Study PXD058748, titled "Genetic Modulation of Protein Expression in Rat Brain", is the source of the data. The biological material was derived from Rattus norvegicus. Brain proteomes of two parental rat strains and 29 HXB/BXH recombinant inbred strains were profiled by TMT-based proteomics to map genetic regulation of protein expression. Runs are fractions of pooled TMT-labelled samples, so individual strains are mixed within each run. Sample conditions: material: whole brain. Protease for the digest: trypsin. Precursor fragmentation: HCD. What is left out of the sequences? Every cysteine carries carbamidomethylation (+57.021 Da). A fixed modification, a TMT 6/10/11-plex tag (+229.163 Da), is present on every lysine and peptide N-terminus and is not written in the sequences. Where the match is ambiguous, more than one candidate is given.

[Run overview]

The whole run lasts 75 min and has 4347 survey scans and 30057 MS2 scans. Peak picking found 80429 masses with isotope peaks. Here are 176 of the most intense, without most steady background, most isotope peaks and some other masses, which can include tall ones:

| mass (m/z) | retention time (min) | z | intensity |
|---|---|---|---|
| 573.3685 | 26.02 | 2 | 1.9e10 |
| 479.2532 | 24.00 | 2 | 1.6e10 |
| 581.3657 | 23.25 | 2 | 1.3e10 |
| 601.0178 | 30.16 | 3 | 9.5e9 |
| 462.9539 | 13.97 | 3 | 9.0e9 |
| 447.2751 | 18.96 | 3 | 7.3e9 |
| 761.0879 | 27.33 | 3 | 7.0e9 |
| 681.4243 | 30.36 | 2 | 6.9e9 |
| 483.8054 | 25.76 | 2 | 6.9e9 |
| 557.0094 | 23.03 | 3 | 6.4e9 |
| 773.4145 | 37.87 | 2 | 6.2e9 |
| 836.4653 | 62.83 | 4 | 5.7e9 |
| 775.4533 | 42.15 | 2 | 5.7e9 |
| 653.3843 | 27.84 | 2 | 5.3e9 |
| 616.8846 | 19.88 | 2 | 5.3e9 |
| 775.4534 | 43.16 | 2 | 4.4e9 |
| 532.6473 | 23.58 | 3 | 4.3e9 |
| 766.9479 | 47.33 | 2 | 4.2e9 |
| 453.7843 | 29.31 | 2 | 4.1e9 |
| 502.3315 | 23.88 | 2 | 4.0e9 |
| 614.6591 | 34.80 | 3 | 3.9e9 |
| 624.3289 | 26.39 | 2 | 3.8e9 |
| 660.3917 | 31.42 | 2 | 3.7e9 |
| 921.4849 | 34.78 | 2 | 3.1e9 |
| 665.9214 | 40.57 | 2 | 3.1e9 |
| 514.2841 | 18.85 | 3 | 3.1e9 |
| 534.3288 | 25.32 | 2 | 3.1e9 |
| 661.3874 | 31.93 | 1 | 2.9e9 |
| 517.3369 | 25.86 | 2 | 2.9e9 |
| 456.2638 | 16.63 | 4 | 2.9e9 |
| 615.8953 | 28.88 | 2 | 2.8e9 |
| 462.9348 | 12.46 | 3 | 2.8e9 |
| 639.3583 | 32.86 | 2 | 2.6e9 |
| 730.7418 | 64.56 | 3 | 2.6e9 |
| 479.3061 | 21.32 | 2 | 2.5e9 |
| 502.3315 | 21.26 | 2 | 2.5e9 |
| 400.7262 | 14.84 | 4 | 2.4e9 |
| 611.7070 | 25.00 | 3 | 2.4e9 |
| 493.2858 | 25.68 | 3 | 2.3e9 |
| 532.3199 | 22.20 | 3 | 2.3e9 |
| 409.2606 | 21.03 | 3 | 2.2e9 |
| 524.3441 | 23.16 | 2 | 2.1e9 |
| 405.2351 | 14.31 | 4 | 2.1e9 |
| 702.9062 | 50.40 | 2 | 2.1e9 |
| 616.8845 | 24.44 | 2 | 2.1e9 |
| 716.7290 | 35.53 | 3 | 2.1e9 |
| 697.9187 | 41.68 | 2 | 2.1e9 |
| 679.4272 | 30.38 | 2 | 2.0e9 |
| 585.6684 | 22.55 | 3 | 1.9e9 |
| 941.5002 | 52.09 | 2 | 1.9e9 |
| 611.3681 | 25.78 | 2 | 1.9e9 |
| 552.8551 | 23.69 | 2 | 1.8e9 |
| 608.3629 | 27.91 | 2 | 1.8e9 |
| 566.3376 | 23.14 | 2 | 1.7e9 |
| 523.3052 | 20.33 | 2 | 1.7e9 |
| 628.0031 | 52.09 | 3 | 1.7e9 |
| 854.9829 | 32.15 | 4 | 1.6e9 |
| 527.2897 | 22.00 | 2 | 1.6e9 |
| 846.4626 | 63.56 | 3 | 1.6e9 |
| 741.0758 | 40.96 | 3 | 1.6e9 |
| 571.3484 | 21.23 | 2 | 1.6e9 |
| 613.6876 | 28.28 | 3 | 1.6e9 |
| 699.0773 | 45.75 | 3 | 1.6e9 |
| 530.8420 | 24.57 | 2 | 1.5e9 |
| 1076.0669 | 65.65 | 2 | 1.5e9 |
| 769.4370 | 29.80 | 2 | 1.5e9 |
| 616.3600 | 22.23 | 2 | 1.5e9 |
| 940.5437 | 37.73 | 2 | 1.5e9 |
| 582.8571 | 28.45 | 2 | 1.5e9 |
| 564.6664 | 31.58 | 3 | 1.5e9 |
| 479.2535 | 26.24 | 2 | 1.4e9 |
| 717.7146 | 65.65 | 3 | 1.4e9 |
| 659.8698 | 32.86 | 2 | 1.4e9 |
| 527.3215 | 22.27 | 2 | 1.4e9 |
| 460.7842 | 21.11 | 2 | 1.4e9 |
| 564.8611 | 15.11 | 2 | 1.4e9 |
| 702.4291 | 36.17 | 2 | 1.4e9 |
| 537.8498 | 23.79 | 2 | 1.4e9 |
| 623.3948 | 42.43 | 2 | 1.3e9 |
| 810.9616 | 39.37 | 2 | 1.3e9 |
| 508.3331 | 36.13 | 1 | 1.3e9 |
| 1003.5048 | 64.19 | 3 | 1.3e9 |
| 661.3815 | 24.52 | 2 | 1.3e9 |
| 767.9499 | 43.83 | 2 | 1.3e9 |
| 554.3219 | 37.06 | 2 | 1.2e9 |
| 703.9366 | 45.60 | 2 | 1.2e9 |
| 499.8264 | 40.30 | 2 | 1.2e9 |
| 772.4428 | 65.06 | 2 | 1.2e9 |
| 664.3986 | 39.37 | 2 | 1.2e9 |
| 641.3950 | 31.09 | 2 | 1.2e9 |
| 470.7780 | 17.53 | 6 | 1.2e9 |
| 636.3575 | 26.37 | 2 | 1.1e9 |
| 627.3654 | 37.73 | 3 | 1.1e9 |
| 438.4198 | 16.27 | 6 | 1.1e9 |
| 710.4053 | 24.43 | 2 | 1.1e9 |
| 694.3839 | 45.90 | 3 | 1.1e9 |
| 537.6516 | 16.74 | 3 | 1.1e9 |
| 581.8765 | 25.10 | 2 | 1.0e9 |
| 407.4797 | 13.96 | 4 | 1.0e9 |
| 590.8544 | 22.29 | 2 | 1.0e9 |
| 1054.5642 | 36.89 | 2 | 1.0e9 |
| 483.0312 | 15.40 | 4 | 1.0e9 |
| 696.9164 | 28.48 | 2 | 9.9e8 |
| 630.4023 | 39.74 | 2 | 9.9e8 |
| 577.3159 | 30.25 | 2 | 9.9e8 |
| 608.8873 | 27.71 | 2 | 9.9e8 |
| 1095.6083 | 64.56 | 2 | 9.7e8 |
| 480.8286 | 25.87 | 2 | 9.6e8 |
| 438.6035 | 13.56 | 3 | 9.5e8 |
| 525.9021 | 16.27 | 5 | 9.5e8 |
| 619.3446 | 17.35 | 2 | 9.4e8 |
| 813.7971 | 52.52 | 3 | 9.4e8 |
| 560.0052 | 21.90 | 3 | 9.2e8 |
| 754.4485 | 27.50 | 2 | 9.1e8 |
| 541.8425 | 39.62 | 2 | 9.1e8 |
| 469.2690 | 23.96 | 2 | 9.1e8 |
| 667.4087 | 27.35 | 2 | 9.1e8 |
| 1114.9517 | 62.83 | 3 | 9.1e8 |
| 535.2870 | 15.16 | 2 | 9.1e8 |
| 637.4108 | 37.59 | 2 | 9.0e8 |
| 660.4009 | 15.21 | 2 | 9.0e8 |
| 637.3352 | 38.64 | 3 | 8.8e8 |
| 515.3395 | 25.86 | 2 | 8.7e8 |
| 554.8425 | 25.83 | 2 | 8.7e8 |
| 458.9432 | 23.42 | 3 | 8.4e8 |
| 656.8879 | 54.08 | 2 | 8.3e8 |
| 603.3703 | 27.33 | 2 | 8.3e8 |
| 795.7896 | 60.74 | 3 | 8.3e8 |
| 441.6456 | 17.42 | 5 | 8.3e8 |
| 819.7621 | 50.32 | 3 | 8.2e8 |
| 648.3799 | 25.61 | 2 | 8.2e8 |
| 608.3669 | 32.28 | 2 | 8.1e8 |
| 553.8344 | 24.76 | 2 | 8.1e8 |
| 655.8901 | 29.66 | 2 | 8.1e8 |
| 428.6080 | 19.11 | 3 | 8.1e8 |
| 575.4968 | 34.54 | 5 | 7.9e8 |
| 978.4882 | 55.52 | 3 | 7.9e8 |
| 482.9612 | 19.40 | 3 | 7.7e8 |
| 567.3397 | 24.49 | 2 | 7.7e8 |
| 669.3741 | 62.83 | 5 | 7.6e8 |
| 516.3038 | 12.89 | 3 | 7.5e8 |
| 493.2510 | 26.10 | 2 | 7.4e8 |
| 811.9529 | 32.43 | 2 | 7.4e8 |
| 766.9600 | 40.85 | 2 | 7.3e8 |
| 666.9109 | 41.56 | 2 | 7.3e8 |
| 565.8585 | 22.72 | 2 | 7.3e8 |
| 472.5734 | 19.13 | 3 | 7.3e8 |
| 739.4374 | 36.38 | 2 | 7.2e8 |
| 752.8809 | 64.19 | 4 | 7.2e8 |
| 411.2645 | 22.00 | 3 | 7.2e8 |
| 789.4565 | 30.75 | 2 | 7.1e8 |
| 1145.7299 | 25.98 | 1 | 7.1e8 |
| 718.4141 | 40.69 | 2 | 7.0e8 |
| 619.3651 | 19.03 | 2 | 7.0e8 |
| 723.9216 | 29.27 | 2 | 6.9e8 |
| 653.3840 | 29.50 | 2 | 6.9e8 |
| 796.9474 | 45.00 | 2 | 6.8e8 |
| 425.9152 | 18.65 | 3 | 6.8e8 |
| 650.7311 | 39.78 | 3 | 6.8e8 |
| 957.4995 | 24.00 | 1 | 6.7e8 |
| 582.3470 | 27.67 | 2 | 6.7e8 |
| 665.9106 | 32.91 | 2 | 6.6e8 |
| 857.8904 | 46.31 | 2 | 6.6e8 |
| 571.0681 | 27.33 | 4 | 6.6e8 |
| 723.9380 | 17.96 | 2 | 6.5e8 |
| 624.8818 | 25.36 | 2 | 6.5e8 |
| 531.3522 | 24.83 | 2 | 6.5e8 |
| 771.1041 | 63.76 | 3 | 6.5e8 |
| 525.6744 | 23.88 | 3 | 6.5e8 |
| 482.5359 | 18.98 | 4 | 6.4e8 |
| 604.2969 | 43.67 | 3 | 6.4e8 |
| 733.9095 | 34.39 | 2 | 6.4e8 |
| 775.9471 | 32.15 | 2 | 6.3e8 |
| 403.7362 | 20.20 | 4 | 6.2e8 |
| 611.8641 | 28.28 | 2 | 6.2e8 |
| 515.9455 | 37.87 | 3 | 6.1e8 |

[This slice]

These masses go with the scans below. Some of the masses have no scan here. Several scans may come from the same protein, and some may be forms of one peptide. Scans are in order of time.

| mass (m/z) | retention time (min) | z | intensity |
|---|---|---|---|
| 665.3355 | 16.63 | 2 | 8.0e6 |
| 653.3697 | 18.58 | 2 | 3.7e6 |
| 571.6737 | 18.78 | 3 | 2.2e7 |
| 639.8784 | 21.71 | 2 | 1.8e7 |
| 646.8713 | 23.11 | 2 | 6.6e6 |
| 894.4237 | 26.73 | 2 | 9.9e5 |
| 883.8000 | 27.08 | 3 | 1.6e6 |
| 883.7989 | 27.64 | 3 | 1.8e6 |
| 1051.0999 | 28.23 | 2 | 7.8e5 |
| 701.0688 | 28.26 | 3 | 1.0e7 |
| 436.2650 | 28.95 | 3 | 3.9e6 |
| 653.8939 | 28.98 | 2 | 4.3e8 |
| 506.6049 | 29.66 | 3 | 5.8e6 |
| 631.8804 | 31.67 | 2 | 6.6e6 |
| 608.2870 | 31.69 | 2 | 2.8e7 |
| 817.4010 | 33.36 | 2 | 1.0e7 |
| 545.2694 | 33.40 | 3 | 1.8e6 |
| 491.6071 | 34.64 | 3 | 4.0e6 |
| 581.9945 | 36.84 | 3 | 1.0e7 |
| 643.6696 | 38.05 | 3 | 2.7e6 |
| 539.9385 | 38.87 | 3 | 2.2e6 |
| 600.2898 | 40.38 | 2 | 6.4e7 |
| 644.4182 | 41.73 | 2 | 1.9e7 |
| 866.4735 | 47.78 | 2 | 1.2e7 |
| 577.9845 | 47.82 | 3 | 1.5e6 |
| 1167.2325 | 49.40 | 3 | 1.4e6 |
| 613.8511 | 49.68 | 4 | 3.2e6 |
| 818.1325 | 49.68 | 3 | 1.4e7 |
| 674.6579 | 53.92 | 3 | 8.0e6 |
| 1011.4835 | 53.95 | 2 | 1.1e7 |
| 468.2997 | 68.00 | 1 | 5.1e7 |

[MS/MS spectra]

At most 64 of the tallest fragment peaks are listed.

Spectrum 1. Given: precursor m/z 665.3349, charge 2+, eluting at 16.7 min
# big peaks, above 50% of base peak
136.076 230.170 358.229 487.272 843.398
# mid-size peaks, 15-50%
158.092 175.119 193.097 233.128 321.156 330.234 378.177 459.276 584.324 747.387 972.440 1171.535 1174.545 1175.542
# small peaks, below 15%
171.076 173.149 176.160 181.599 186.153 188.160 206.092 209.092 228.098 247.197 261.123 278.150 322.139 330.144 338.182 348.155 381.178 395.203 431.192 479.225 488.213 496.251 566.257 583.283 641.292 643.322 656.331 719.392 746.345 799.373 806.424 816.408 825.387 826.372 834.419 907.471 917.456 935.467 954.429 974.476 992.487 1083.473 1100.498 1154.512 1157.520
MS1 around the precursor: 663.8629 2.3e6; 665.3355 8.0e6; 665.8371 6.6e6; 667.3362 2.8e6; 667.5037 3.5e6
Matched peaks: imm Y at 136.076; y1-NH3 at 158.092; y1 at 175.119; tag ion at 230.170; int PY-CO at 233.128; int PY at 261.123; y2-NH3 at 321.156; int TGY at 322.139; int PYS-H2O at 330.144; a1 at 330.234; y2 at 338.182; int PYS at 348.155; b1 at 358.229; y3-NH3 at 378.177; y3 at 395.203; a2 at 459.276; y4-NH3 at 479.225; b2 at 487.272; y4 at 496.251; y5-NH3 at 566.257; y5 at 583.283; b3 at 584.324; parent-H2O 2+ at 656.331; a4 at 719.392; y6 at 746.345; b4 at 747.387; a5 at 806.424; b5-H2O at 816.408; y7-H2O at 825.387; y7-NH3 at 826.372; b5 at 834.419; y7 at 843.398; a6 at 907.471; b6-H2O at 917.456; b6 at 935.467; y8-H2O at 954.429; y8 at 972.440; b7-H2O at 974.476; b7 at 992.487
Best match: QEPYSTGYR [confident, 99%]

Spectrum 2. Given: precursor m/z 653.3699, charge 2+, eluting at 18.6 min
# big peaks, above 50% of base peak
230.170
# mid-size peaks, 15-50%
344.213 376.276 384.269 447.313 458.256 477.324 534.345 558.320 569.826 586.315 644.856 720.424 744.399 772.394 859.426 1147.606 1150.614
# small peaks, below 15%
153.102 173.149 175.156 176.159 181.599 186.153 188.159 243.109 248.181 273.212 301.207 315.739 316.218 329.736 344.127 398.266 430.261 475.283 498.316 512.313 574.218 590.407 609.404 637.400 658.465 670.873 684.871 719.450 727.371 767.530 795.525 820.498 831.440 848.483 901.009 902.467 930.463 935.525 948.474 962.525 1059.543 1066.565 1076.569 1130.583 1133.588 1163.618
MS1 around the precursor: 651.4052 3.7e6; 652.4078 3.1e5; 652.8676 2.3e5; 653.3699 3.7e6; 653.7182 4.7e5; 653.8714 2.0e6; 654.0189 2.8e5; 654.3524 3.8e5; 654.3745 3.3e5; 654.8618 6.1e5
Matched peaks: tag ion at 230.170; int NQ at 243.109; a1 at 316.218; b1 at 344.213; y1 at 376.276; a2 at 430.261; y2 at 447.313; b2 at 458.256; y3 at 534.345; a3 at 558.320; b3 at 586.315; parent-NH3 2+ at 644.856; y4 at 720.424; a4 at 744.399; b4 at 772.394; y5 at 848.483; b5 at 859.426; a6 at 902.467; b6 at 930.463; y6 at 962.525
Best match: NNQWSAK [confident, 99%]

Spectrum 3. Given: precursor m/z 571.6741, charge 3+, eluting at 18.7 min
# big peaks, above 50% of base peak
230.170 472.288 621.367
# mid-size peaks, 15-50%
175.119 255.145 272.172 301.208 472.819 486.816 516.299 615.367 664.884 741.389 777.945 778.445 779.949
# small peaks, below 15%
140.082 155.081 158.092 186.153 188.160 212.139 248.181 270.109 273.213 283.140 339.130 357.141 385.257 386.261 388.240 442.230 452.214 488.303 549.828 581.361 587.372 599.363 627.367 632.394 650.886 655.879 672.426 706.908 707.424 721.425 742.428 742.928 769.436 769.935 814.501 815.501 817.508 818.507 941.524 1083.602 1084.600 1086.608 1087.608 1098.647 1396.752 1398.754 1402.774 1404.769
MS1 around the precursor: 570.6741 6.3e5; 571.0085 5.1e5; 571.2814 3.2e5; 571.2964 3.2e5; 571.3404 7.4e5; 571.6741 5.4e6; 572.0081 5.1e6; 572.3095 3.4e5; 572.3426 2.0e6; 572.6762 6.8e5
Matched peaks: int PG at 155.081; y1-NH3 at 158.092; y1 at 175.119; tag ion at 230.170; y2-NH3 at 255.145; int PGD at 270.109; y2 at 272.172; a1 at 273.213; b1 at 301.208; int PGDS at 357.141; y3 at 385.257; b2 at 388.240; y4 at 472.288; b5 2+ at 486.816; a3 at 488.303; b3 at 516.299; y8 2+ at 549.828; a4 at 587.372; y9 2+ at 599.363; b4 at 615.367; b8 2+ at 621.367; int KPGD at 627.367; b9-H2O 2+ at 655.879; b9 2+ at 664.884; int SQVK at 672.426; y11 2+ at 706.908; b10 2+ at 721.425; y7 at 741.389; y8 at 1098.647
Best match: ASQVKPGDSLPR [confident, 99%]

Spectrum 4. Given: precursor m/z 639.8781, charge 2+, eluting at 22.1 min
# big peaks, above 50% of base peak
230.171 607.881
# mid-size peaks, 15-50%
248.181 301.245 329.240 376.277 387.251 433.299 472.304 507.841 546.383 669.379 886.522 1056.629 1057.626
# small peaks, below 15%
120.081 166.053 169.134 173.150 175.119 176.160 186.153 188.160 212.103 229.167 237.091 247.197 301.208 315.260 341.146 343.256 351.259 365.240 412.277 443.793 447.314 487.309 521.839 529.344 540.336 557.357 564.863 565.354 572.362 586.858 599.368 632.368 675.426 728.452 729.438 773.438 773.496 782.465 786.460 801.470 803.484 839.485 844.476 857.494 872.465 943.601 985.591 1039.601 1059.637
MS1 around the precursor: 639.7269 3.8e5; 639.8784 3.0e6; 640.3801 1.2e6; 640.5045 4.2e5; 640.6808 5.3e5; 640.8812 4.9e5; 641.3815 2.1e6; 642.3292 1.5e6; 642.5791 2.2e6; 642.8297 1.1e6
Matched peaks: tag ion at 230.171; a1 at 301.245; b1 at 329.240; y1 at 376.277; b2-CH4SO at 412.277; y2 at 433.299; b3-CH4SO at 540.336; y3 at 546.383; parent-CH4SO 2+ at 607.881; b4-CH4SO at 669.379; y4 at 675.426; b5-CH4SO at 782.465; y5-NH3 at 786.460; y5 at 803.484; b6-CH4SO at 839.485; y6-CH4SO at 886.522
Best match: VM(ox)QELGK [confident, 99%]

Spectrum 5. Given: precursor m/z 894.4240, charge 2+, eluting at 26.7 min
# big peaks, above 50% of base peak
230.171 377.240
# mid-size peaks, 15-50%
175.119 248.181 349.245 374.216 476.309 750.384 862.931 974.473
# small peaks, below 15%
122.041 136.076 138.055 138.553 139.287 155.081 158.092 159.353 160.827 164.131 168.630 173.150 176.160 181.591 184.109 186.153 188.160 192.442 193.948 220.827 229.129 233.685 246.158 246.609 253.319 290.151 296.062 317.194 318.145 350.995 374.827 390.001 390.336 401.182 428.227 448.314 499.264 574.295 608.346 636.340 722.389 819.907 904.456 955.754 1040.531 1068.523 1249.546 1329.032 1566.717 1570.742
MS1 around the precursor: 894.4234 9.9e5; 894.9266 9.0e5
Matched peaks: imm Y at 136.076; y1-NH3 at 158.092; y1 at 175.119; y2-NH3 at 229.129; tag ion at 230.171; y2 at 246.158; y3 at 317.194; int PGY at 318.145; a1 at 349.245; y4 at 374.216; b1 at 377.240; a2 at 448.314; b2 at 476.309; y6 at 574.295; a3 at 608.346; b3 at 636.340; a4 at 722.389; b4 at 750.384; b6 at 904.456; y10-CH4SO at 974.473
Best match: FVCNPGYM(ox)AEGAAR [confident, 99%]

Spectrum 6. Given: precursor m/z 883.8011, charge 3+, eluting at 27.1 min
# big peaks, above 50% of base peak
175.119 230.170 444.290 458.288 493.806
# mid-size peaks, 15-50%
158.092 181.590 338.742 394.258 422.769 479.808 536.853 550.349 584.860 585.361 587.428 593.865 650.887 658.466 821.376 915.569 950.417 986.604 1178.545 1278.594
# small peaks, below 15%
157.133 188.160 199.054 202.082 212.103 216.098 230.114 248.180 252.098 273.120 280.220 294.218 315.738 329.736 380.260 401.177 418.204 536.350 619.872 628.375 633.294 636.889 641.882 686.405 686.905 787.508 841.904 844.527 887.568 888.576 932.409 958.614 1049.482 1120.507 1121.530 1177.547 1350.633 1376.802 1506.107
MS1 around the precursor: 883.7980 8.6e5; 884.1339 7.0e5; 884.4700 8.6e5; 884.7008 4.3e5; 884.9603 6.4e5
Matched peaks: y1-NH3 at 158.092; y1 at 175.119; int SN at 202.082; int ATG-H2O at 212.103; int SQ at 216.098; int ATG at 230.114; tag ion at 230.170; y2-NH3 at 273.120; b1 2+ at 294.218; b2 2+ at 329.736; b3 2+ at 394.258; y4-NH3 at 401.177; y4 at 418.204; b4 2+ at 422.769; b5 2+ at 458.288; b6 2+ at 493.806; b7 2+ at 550.349; b8-H2O 2+ at 584.860; b8-H2O 2+ isotope at 585.361; b1 at 587.428; b8 2+ at 593.865; y6 at 633.294; b9-H2O 2+ at 641.882; b9 2+ at 650.887; b2 at 658.466; b10 2+ at 686.405; b3 at 787.508; y8 at 821.376; b4 at 844.527; a5 at 887.568; b5 at 915.569; y9-H2O at 932.409; y9 at 950.417; a6 at 958.614; b6 at 986.604; y10 at 1049.482; y12 at 1177.547; y12 isotope at 1178.545; y13 at 1278.594
Best match: KAEGAALSNATGAVESTSQAGDR [confident, 99%]

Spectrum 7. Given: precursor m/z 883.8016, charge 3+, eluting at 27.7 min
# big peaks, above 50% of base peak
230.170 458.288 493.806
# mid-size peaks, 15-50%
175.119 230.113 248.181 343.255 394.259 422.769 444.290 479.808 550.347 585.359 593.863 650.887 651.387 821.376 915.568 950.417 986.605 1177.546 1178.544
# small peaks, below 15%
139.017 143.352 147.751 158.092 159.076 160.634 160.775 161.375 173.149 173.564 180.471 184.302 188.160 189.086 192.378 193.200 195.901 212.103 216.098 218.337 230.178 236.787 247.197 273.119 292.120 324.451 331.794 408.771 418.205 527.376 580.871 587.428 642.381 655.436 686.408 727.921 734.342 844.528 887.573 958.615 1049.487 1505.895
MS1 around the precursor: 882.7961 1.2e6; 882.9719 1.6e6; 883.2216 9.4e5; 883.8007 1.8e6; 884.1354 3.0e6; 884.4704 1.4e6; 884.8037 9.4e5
Same precursor as scan 6. Shared peaks include that scan's b9 2+, b10 2+, y1, y4, y8, y9, y10 and y12.
Matched peaks: y1-NH3 at 158.092; int TG at 159.076; y1 at 175.119; int ST at 189.086; int ATG-H2O at 212.103; int SQ at 216.098; int ATG at 230.113; tag ion at 230.170; y2-NH3 at 273.119; b3 2+ at 394.259; y4 at 418.205; b4 2+ at 422.769; b5 2+ at 458.288; b6 2+ at 493.806; b7 2+ at 550.347; b1 at 587.428; b8 2+ at 593.863; b9 2+ at 650.887; b9 2+ isotope at 651.387; b10 2+ at 686.408; b11-H2O 2+ at 727.921; y7 at 734.342; y8 at 821.376; b4 at 844.528; a5 at 887.573; b5 at 915.568; y9 at 950.417; a6 at 958.615; b6 at 986.605; y10 at 1049.487; y12 at 1177.546; y12 isotope at 1178.544
Best match: KAEGAALSNATGAVESTSQAGDR [confident, 99%]

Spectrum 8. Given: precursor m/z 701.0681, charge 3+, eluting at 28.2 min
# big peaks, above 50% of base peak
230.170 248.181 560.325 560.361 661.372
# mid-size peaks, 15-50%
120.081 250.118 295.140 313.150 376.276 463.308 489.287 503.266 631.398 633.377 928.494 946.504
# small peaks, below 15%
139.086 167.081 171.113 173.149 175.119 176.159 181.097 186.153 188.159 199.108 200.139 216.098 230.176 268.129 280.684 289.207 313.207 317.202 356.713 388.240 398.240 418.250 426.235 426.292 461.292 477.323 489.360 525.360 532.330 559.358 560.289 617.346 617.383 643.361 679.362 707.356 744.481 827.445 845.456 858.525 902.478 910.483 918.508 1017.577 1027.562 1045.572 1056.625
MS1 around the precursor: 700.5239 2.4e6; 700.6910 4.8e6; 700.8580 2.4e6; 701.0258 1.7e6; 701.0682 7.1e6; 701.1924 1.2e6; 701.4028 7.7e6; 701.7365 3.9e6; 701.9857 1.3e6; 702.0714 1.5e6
Matched peaks: int TP-CO at 171.113; int TP-H2O at 181.097; int TP at 199.108; int TN at 216.098; tag ion at 230.170; y3 2+ at 280.684; a1 at 289.207; int PTN-H2O at 295.140; int PTN at 313.150; b1 at 317.202; y1 at 376.276; b2 at 418.250; int PTNI at 426.235; a3 at 461.292; y2 at 463.308; b3 at 489.287; a4 at 532.330; b4 at 560.325; y3 at 560.361; y4 at 631.398; a5 at 633.377; b5-H2O at 643.361; b5 at 661.372; y5 at 744.481; b7-H2O at 827.445; b7 at 845.456; y6 at 858.525; a8 at 918.508; b8-H2O at 928.494; b8 at 946.504; a9 at 1017.577; b9-H2O at 1027.562; b9 at 1045.572; y8 at 1056.625
Best match: STAATPSTVPTNIAPSK [confident, 99%]

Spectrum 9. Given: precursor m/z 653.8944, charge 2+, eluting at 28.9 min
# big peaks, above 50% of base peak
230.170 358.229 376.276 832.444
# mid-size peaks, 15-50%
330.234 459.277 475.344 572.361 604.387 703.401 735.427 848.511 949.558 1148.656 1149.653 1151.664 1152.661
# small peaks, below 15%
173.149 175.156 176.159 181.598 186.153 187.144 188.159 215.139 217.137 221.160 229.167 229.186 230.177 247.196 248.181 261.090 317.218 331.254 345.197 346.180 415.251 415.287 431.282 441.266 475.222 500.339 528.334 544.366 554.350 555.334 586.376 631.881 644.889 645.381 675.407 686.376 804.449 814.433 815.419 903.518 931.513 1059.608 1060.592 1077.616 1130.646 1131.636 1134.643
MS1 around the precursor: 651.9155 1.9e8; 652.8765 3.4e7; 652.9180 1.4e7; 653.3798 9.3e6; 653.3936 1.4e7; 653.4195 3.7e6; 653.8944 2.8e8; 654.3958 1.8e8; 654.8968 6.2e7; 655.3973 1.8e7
Matched peaks: int TL-CO at 187.144; int TL at 215.139; tag ion at 230.170; int ME at 261.090; a1 at 330.234; int TLM at 346.180; b1 at 358.229; y1 at 376.276; a2 at 431.282; b2-H2O at 441.266; b2 at 459.277; int TLME at 475.222; y2 at 475.344; a3 at 544.366; b3-H2O at 554.350; b3-NH3 at 555.334; b3 at 572.361; y3-H2O at 586.376; y3 at 604.387; parent-H2O 2+ at 644.889; parent-NH3 2+ at 645.381; a4 at 675.407; b4-NH3 at 686.376; b4 at 703.401; y4 at 735.427; a5 at 804.449; b5-H2O at 814.433; b5-NH3 at 815.419; b5 at 832.444; y5 at 848.511; a6 at 903.518; b6 at 931.513; y6 at 949.558
Best match: QTLMEVK [confident, 99%]

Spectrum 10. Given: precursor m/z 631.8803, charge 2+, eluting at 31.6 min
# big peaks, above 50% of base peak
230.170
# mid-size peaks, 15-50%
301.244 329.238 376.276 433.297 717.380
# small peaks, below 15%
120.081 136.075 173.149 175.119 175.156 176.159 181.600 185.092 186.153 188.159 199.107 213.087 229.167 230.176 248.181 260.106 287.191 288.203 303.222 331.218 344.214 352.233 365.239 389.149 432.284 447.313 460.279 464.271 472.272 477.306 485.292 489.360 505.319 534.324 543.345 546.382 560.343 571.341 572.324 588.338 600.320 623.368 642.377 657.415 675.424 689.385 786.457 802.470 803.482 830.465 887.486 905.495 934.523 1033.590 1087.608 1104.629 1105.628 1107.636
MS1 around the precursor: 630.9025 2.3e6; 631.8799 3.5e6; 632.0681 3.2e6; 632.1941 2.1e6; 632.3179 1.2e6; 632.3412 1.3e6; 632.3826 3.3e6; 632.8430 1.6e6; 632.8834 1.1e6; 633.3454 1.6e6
Relative to scan 4, this peptide measures about 16.00 Da lighter. Shared peaks include scan 4's b1, y1, y2, y3, y4 and y5.
Matched peaks: tag ion at 230.170; a1 at 301.244; b1 at 329.238; y1 at 376.276; int MQE at 389.149; a2 at 432.284; y2 at 433.297; b2 at 460.279; y3 at 546.382; a3 at 560.343; b3 at 588.338; parent-NH3 2+ at 623.368; y4-H2O at 657.415; y4 at 675.424; a4 at 689.385; b4 at 717.380; y5-NH3 at 786.457; a5 at 802.470; y5 at 803.482; b5 at 830.465; b6 at 887.486; y6 at 934.523
Best match: VMQELGK [confident, 99%]

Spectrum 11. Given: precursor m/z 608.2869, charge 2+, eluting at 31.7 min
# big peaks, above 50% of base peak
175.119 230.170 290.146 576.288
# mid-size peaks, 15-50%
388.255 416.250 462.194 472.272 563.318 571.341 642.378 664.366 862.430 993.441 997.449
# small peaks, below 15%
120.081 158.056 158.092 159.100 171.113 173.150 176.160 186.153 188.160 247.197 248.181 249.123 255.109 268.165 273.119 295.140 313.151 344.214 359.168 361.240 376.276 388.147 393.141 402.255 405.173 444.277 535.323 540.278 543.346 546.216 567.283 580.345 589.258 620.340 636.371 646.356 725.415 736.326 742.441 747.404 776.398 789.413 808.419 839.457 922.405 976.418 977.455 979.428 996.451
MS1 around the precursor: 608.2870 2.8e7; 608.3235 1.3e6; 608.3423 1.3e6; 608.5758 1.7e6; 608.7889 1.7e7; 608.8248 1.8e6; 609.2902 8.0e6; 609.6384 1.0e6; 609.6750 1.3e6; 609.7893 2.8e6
Matched peaks: imm F at 120.081; y1-NH3 at 158.092; y1 at 175.119; tag ion at 230.170; y2-NH3 at 273.119; y2 at 290.146; y3-NH3 at 388.147; a1 at 388.255; y3 at 405.173; b1 at 416.250; a2 at 535.323; b2 at 563.318; parent-CH4SO 2+ at 576.288; y5-CH4SO at 589.258; a3 at 636.371; b3-H2O at 646.356; b3 at 664.366; y6-CH4SO at 736.326; b4-CH4SO at 747.404; b5-CH4SO at 862.430; b6-CH4SO at 977.455
Best match: WFTM(ox)DDR [confident, 99%]

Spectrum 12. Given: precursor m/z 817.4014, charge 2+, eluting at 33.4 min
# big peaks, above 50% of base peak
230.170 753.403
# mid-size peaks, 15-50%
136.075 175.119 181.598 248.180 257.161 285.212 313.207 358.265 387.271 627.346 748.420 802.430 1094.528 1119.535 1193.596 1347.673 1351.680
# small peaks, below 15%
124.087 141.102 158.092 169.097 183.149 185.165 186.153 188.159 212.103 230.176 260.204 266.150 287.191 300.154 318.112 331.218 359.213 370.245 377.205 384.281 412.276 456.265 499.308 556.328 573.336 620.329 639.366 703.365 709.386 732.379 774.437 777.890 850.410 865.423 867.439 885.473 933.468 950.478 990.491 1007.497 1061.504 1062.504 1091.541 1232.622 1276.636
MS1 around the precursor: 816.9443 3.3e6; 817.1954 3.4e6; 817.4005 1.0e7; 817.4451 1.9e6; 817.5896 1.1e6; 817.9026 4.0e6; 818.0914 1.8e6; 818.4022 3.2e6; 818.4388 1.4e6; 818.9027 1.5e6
Matched peaks: imm Y at 136.075; y1-NH3 at 158.092; y1 at 175.119; tag ion at 230.170; y2-NH3 at 257.161; y3-NH3 at 370.245; b1 at 377.205; y3 at 387.271; b2-CH4SO at 412.276; b3-CH4SO at 499.308; b4-CH4SO at 556.328; y5 at 573.336; b4 at 620.329; b5-CH4SO at 703.365; y7-NH3 at 850.410; y7 at 867.439; y8-CH4SO at 950.478; y9-CH4SO at 1007.497; y10-CH4SO at 1094.528; y11-CH4SO at 1193.596
Best match: M(ox)VSGM(ox)YMGELVR [probable, 95%]

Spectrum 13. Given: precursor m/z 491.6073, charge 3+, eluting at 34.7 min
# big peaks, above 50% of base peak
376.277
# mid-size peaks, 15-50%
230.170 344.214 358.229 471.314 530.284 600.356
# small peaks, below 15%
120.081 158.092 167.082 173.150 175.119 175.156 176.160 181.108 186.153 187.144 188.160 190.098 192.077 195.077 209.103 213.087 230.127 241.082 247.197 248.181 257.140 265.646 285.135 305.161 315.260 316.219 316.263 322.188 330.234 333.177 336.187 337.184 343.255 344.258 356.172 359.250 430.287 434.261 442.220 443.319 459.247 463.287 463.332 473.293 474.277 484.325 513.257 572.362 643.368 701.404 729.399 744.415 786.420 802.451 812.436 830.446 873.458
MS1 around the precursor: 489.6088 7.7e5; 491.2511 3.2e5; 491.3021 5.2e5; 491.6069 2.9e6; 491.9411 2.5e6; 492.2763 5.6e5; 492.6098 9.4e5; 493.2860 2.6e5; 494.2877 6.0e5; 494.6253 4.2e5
Matched peaks: imm F at 120.081; y1-NH3 at 158.092; y1 at 175.119; y3 2+ at 230.127; tag ion at 230.170; y4 2+ at 265.646; y2-NH3 at 305.161; y2 at 322.188; a1 at 330.234; int AHF at 356.172; b1 at 358.229; y3-NH3 at 442.220; a2 at 443.319; y3 at 459.247; b2 at 471.314; y4-NH3 at 513.257; y4 at 530.284; a3 at 572.362; b3 at 600.356; y5 at 643.368; a4 at 701.404; b4 at 729.399; y6 at 744.415; a5 at 802.451; b5-H2O at 812.436; b5 at 830.446; y7 at 873.458
Best match: QIEETLAHFR [confident, 99%]

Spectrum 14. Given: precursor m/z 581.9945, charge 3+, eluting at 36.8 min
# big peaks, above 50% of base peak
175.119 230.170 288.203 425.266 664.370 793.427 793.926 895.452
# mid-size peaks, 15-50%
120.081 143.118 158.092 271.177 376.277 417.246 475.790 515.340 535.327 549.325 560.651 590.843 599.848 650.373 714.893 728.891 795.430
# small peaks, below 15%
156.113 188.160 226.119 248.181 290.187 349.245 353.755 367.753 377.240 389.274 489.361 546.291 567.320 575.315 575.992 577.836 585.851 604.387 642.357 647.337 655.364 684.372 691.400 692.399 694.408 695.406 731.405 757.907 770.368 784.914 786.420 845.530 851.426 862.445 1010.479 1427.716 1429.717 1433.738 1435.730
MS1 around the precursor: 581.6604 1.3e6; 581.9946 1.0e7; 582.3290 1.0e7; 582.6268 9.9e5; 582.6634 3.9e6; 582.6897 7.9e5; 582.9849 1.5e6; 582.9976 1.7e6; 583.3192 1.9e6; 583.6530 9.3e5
Matched peaks: imm F at 120.081; y1-NH3 at 158.092; y1 at 175.119; tag ion at 230.170; y2-NH3 at 271.177; y2 at 288.203; a1 at 349.245; b2 2+ at 367.753; b1 at 377.240; y3 at 417.246; b3 2+ at 425.266; b4 2+ at 475.790; y4 at 546.291; b5 2+ at 549.325; parent-H2O 3+ at 575.992; b6-H2O 2+ at 590.843; b6 2+ at 599.848; y5 at 647.337; b7-H2O 2+ at 655.364; b7 2+ at 664.370; y9 2+ at 684.372; b8 2+ at 728.891; y7 at 895.452; y8 at 1010.479
Best match: FKDTFTEELR [confident, 99%]

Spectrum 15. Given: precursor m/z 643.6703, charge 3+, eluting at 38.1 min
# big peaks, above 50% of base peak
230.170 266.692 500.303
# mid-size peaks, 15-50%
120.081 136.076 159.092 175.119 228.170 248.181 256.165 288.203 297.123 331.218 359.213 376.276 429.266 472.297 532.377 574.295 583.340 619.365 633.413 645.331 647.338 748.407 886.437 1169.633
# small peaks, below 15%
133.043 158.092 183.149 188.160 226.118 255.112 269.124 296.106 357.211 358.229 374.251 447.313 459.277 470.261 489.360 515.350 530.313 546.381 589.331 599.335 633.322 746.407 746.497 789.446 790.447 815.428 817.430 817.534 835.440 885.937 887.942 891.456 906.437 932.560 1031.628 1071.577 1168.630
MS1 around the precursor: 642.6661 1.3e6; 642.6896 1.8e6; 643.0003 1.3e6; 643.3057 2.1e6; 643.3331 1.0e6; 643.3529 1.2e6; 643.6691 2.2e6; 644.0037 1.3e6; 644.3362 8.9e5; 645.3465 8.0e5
Matched peaks: imm F at 120.081; imm C(cam) at 133.043; y1-NH3 at 158.092; imm W at 159.092; y1 at 175.119; tag ion at 230.170; y2 2+ at 266.692; a1 at 331.218; b1 at 359.213; b2 at 472.297; y2-NH3 at 515.350; y2 at 532.377; b3 at 619.365; b4 at 748.407; b5-H2O at 817.430; b5 at 835.440; y5-NH3 at 891.456
Best match: ELFESWCTDKR [confident, 99%]

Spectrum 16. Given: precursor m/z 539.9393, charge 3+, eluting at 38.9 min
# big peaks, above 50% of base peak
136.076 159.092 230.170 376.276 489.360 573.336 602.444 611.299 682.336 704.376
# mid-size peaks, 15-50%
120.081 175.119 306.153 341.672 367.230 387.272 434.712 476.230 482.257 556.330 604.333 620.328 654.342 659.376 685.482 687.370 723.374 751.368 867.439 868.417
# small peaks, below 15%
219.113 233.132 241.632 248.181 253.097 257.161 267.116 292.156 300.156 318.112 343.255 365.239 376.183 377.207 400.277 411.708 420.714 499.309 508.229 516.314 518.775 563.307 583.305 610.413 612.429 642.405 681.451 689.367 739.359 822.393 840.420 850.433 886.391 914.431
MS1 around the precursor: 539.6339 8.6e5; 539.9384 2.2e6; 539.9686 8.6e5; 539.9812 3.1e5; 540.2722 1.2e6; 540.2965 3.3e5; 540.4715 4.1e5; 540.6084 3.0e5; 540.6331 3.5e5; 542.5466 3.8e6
Relative to scan 12, the neutral mass is about 15.99 Da lighter. Recurring here: scan 12's b1, b4, y1, y3, y5 and y7.
Matched peaks: imm Y at 136.076; y1 at 175.119; tag ion at 230.170; y2-NH3 at 257.161; int GEL at 300.156; int MGE at 318.112; b1 at 377.207; y3 at 387.272; b3-CH4SO at 499.309; y4 at 516.314; b4-CH4SO at 556.330; b3 at 563.307; y5 at 573.336; b4 at 620.328; b5-CH4SO at 687.370; y6 at 704.376; a5 at 723.374; b5 at 751.368; b6-CH4SO at 850.433; y7 at 867.439; b6 at 914.431
Best match: M(ox)VSGMYMGELVR [confident, 99%]
Probably co-isolated: HDEAWM(ox)ILK (3+), giving y1 at 376.276; b2 at 482.257; y2 at 489.360; y3 at 602.444; b3 at 611.299; b4 at 682.336; b5 at 868.417

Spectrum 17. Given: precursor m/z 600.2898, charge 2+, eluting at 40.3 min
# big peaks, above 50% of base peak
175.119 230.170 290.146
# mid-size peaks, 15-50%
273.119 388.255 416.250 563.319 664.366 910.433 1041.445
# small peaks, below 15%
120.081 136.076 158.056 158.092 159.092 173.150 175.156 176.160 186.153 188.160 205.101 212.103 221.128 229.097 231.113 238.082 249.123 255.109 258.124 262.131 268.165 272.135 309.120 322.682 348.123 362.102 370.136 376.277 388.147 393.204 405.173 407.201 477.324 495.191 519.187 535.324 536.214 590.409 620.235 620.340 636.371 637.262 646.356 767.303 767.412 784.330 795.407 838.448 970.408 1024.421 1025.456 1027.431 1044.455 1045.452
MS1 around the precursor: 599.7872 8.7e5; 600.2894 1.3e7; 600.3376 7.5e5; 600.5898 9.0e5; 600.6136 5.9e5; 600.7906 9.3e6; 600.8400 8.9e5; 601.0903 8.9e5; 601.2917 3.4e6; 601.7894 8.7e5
Compared with scan 11, the neutral mass is about 15.99 Da lighter. Recurring here: scan 11's b1, b2, b3, y1, y2 and y3.
Matched peaks: imm F at 120.081; y1-NH3 at 158.092; imm W at 159.092; y1 at 175.119; int FT-CO at 221.128; tag ion at 230.170; int FT-H2O at 231.113; int FT at 249.123; y2-H2O at 272.135; y2-NH3 at 273.119; y2 at 290.146; int TMD at 348.123; int MDD at 362.102; y3-NH3 at 388.147; a1 at 388.255; y3 at 405.173; b1 at 416.250; int FTMD at 495.191; y4-NH3 at 519.187; a2 at 535.324; y4 at 536.214; b2 at 563.319; y5-NH3 at 620.235; a3 at 636.371; y5 at 637.262; b3-H2O at 646.356; b3 at 664.366; y6-NH3 at 767.303; a4 at 767.412; y6 at 784.330; b4 at 795.407; b5 at 910.433; b6 at 1025.456
Best match: WFTMDDR [confident, 99%]

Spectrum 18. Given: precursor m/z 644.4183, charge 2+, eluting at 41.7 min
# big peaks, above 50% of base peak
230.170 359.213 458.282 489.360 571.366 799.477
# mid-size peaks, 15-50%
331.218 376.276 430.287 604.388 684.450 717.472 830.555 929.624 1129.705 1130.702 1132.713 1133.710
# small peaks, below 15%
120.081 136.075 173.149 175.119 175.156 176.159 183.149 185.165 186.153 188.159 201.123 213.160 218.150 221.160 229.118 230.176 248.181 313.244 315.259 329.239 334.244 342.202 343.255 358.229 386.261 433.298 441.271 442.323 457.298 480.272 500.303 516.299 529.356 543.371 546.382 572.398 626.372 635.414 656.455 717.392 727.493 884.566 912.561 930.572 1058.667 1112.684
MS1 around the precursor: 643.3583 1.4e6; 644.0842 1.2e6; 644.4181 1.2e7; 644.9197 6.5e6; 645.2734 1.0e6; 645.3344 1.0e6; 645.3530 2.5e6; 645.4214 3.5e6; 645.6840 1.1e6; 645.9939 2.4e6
Matched peaks: int VL-CO at 185.165; int LD-CO at 201.123; int VL at 213.160; int LD at 229.118; tag ion at 230.170; a1 at 331.218; int LLD at 342.202; b1 at 359.213; y1 at 376.276; a2 at 430.287; int VLLD at 441.271; b2 at 458.282; y2 at 489.360; a3 at 543.371; b3 at 571.366; y3 at 604.388; parent-H2O 2+ at 635.414; a4 at 656.455; b4 at 684.450; y4 at 717.472; b5 at 799.477; y5 at 830.555; a6 at 884.566; b6 at 912.561; y6 at 929.624
Best match: EVLLDIK [confident, 99%]

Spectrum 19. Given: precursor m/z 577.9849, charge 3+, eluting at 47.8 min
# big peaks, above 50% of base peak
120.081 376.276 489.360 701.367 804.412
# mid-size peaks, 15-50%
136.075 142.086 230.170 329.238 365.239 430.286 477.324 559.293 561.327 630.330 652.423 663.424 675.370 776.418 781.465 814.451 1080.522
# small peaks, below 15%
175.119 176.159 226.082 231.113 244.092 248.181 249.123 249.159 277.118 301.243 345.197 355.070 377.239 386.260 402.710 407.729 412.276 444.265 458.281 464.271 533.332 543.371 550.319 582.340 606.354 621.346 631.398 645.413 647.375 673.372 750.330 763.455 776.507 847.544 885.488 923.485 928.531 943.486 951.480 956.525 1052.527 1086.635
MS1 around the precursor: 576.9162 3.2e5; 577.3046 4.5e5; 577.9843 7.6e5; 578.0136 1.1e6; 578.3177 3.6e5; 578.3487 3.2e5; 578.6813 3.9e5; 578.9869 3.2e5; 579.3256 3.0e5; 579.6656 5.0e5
Matched peaks: imm F at 120.081; imm Y at 136.075; int NE-H2O at 226.082; tag ion at 230.170; int NE at 244.092; int EF-CO at 249.123; int EF at 277.118; a1 at 301.243; b1 at 329.238; y1 at 376.276; b2-H2O at 412.276; b2 at 430.286; y2 at 489.360; a3 at 533.332; b3 at 561.327; a4 at 647.375; y3 at 652.423; b4 at 675.370; y4-H2O at 763.455; a5 at 776.418; y4 at 781.465; b5 at 804.412; a6 at 923.485; y5 at 928.531; b6 at 951.480; a7 at 1052.527; b7 at 1080.522
Best match: VTMNEFEYLK [confident, 99%]

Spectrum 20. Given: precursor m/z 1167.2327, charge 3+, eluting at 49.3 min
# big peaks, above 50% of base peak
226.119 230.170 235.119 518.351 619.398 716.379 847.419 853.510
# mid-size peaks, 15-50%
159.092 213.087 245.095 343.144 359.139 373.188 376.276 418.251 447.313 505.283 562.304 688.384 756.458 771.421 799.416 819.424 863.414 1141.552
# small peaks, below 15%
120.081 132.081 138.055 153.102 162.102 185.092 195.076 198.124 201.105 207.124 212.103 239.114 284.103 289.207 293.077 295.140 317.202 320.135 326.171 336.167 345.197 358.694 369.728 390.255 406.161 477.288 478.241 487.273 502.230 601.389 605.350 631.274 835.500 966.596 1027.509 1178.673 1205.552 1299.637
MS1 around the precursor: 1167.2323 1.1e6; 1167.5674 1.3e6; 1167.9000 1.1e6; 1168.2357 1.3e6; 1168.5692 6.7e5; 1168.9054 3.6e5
Matched peaks: imm F at 120.081; imm W at 159.092; int PD-CO at 185.092; int PQ-CO at 198.124; int PH-CO at 207.124; int NP at 212.103; int PD at 213.087; int PQ at 226.119; tag ion at 230.170; int PH at 235.119; int HT at 239.114; int PM(ox) at 245.095; a1 at 289.207; b1 at 317.202; int PDL at 326.171; int PHT at 336.167; int GPGM at 343.144; int PM(ox)N at 359.139; y5-H2O 2+ at 369.728; int PQF at 373.188; y1 at 376.276; a2 at 390.255; int FEE at 406.161; b2 at 418.251; y2 at 447.313; a3 at 477.288; int PHTAA at 478.241; b3-H2O at 487.273; int PQFE at 502.230; b3 at 505.283; y3 at 518.351; b4 at 562.304; y4-H2O at 601.389; y4 at 619.398; int PQFEE at 631.274; a6 at 688.384; b6 at 716.379; y5 at 756.458; a7 at 819.424; y6-H2O at 835.500; b7 at 847.419; y6 at 853.510; y7 at 966.596; b9-CH4SO at 1027.509; b10-CH4SO at 1141.552; y9 at 1178.673; b10 at 1205.552
Best match: STSGPGMPM(ox)NWPQFEEWNPDLPHTAAK [likely, 80%]; else STSGPGM(ox)PMNWPQFEEWNPDLPHTAAK [unlikely, 20%]

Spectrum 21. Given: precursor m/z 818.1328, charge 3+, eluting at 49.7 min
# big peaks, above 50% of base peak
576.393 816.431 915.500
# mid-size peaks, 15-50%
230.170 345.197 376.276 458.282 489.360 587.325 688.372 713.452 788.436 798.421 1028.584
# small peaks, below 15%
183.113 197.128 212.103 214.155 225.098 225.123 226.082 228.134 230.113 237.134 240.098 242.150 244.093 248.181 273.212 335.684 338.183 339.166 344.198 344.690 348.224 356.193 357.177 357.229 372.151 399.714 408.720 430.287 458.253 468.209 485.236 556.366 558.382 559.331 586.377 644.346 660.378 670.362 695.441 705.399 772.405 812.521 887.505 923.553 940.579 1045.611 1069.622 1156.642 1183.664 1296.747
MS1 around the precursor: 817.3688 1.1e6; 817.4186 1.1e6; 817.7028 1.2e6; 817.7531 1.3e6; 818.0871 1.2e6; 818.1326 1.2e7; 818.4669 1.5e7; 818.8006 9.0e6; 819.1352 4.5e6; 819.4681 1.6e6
Matched peaks: int TQ-H2O at 212.103; int IQ-CO at 214.155; int HS at 225.098; int NE-H2O at 226.082; int QV at 228.134; int TQ at 230.113; tag ion at 230.170; int VH at 237.134; int IQ at 242.150; int NE at 244.093; int HSL at 338.183; int LNE-H2O at 339.166; b1 at 345.197; y4-H2O 2+ at 348.224; int QLN at 356.193; int LNE at 357.177; y4 2+ at 357.229; int NEQ at 372.151; y1 at 376.276; a2 at 430.287; b2 at 458.282; int QLNE at 485.236; y2 at 489.360; y3-H2O at 558.382; a3 at 559.331; y3 at 576.393; b3 at 587.325; a4 at 660.378; b4-H2O at 670.362; b4 at 688.372; y4-H2O at 695.441; y4 at 713.452; a5 at 788.436; b5-H2O at 798.421; y5 at 812.521; b5 at 816.431; a6 at 887.505; b6 at 915.500; y6-NH3 at 923.553; y6 at 940.579; b7 at 1028.584; y7 at 1069.622; b8 at 1156.642; y8 at 1183.664; y9 at 1296.747
Best match: DLETQVIQLNEQVHSLK [confident, 99%]

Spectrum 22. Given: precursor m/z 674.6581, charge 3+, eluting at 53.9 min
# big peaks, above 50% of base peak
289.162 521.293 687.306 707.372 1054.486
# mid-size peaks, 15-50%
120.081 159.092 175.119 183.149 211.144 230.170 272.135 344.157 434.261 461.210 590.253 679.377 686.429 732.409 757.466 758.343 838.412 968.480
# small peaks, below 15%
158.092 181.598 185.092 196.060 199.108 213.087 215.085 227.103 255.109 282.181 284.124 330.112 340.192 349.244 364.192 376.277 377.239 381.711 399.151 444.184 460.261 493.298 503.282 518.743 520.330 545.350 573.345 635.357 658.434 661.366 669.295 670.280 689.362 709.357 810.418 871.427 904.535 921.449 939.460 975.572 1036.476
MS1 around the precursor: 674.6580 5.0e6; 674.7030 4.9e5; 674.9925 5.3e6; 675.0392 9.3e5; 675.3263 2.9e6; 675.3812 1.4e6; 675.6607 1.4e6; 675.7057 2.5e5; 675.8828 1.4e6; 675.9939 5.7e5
Matched peaks: imm F at 120.081; y1-NH3 at 158.092; imm W at 159.092; y1 at 175.119; int PL-CO at 183.149; int DP-CO at 185.092; int PE-CO at 199.108; int PL at 211.144; int DP at 213.087; int PE at 227.103; tag ion at 230.170; y2-NH3 at 272.135; int PLA at 282.181; int PEG at 284.124; y2 at 289.162; y6 2+ at 344.157; a1 at 349.244; b1 at 377.239; int PEGD at 399.151; b2 at 434.261; y4-NH3 at 444.184; y4 at 461.210; a3 at 493.298; b3-H2O at 503.282; b3 at 521.293; y5 at 590.253; y6-H2O at 669.295; y6-NH3 at 670.280; a4 at 679.377; y6 at 687.306; b4-H2O at 689.362; b4 at 707.372; y7 at 758.343; a5 at 810.418; b5 at 838.412; y8 at 871.427; b6-H2O at 921.449; b6 at 939.460; y9 at 968.480; b7-H2O at 1036.476; b7 at 1054.486
Best match: FGSWMTDPLAPEGDNR [confident, 99%]

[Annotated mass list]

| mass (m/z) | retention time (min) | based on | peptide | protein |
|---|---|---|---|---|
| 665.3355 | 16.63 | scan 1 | QEPYSTGYR | Adap1 |
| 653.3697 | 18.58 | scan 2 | NNQWSAK | Csmd2 |
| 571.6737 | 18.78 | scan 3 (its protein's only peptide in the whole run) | ASQVKPGDSLPR | Adra2a (rests on one peptide) |
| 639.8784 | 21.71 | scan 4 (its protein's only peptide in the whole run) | VM(ox)QELGK | Ferry3 (rests on one peptide) |
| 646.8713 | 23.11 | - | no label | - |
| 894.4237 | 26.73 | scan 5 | FVCNPGYM(ox)AEGAAR | Csmd2 |
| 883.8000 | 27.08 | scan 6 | KAEGAALSNATGAVESTSQAGDR | Pacsin1 |
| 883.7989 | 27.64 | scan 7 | KAEGAALSNATGAVESTSQAGDR | Pacsin1 |
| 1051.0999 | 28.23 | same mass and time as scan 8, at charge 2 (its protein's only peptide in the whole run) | STAATPSTVPTNIAPSK | Mavs (rests on one peptide) |
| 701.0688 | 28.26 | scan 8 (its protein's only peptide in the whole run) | STAATPSTVPTNIAPSK | Mavs (rests on one peptide) |
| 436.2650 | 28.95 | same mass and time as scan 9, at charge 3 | QTLMEVK | Hk1 |
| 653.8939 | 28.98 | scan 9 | QTLMEVK | Hk1 |
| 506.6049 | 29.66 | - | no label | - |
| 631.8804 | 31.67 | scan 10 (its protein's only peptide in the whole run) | VMQELGK | Ferry3 (rests on one peptide) |
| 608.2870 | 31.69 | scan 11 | WFTM(ox)DDR | Adap1 |
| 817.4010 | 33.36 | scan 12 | M(ox)VSGM(ox)YMGELVR | Hk1 |
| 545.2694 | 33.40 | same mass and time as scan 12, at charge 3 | M(ox)VSGM(ox)YMGELVR | Hk1 |
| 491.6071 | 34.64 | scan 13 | QIEETLAHFR | Hk1 |
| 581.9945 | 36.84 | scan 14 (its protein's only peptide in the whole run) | FKDTFTEELR | Ncbp2as2 (rests on one peptide) |
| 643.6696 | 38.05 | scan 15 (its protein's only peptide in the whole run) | ELFESWCTDKR | Cpsf3 (rests on one peptide) |
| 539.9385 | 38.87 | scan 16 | M(ox)VSGMYMGELVR | Hk1 |
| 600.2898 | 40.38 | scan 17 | WFTMDDR | Adap1 |
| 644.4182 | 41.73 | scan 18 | EVLLDIK | Pacsin1 (or a close relative) |
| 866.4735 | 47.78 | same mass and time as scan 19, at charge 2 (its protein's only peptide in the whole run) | VTMNEFEYLK | Akt1 (rests on one peptide) |
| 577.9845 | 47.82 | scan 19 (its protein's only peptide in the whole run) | VTMNEFEYLK | Akt1 (rests on one peptide) |
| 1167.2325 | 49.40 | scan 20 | STSGPGMPM(ox)NWPQFEEWNPDLPHTAAK (site uncertain) | Pacsin1 |
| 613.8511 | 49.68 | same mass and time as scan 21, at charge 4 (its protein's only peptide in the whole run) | DLETQVIQLNEQVHSLK | Mapre2 (rests on one peptide) |
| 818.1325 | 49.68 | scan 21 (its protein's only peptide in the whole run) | DLETQVIQLNEQVHSLK | Mapre2 (rests on one peptide) |
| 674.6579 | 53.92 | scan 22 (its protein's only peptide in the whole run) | FGSWMTDPLAPEGDNR | Olfm1 (rests on one peptide) |
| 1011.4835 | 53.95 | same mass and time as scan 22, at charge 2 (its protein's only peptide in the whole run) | FGSWMTDPLAPEGDNR | Olfm1 (rests on one peptide) |
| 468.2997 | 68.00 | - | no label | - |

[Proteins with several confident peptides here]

- Scans 1, 11 and 17: 2 peptides of ArfGAP with dual PH domains 1 (Adap1, A0A8I5ZRW6). These scans cover residues 174-182 and 324-330 of its 424 residues.
- Scans 2 and 5: 2 peptides of CUB and Sushi multiple domains 2 (Csmd2, A0ABK0LJ80). These scans cover residues 637-643 and 2829-2842 of its 3640 residues.
- Scans 6, 7, 18 and 20: 3 peptides of Protein kinase C and casein kinase substrate in neurons protein 1 (Pacsin1, Q9Z0W5). These scans cover residues 244-250, 286-312 and 319-341 of its 441 residues. 1 of the peptides could also come from a close relative.
- Scans 9, 12, 13 and 16: 3 peptides of Hexokinase-1 (Hk1, P05708). These scans cover residues 296-307, 469-478 and 482-488 of its 918 residues.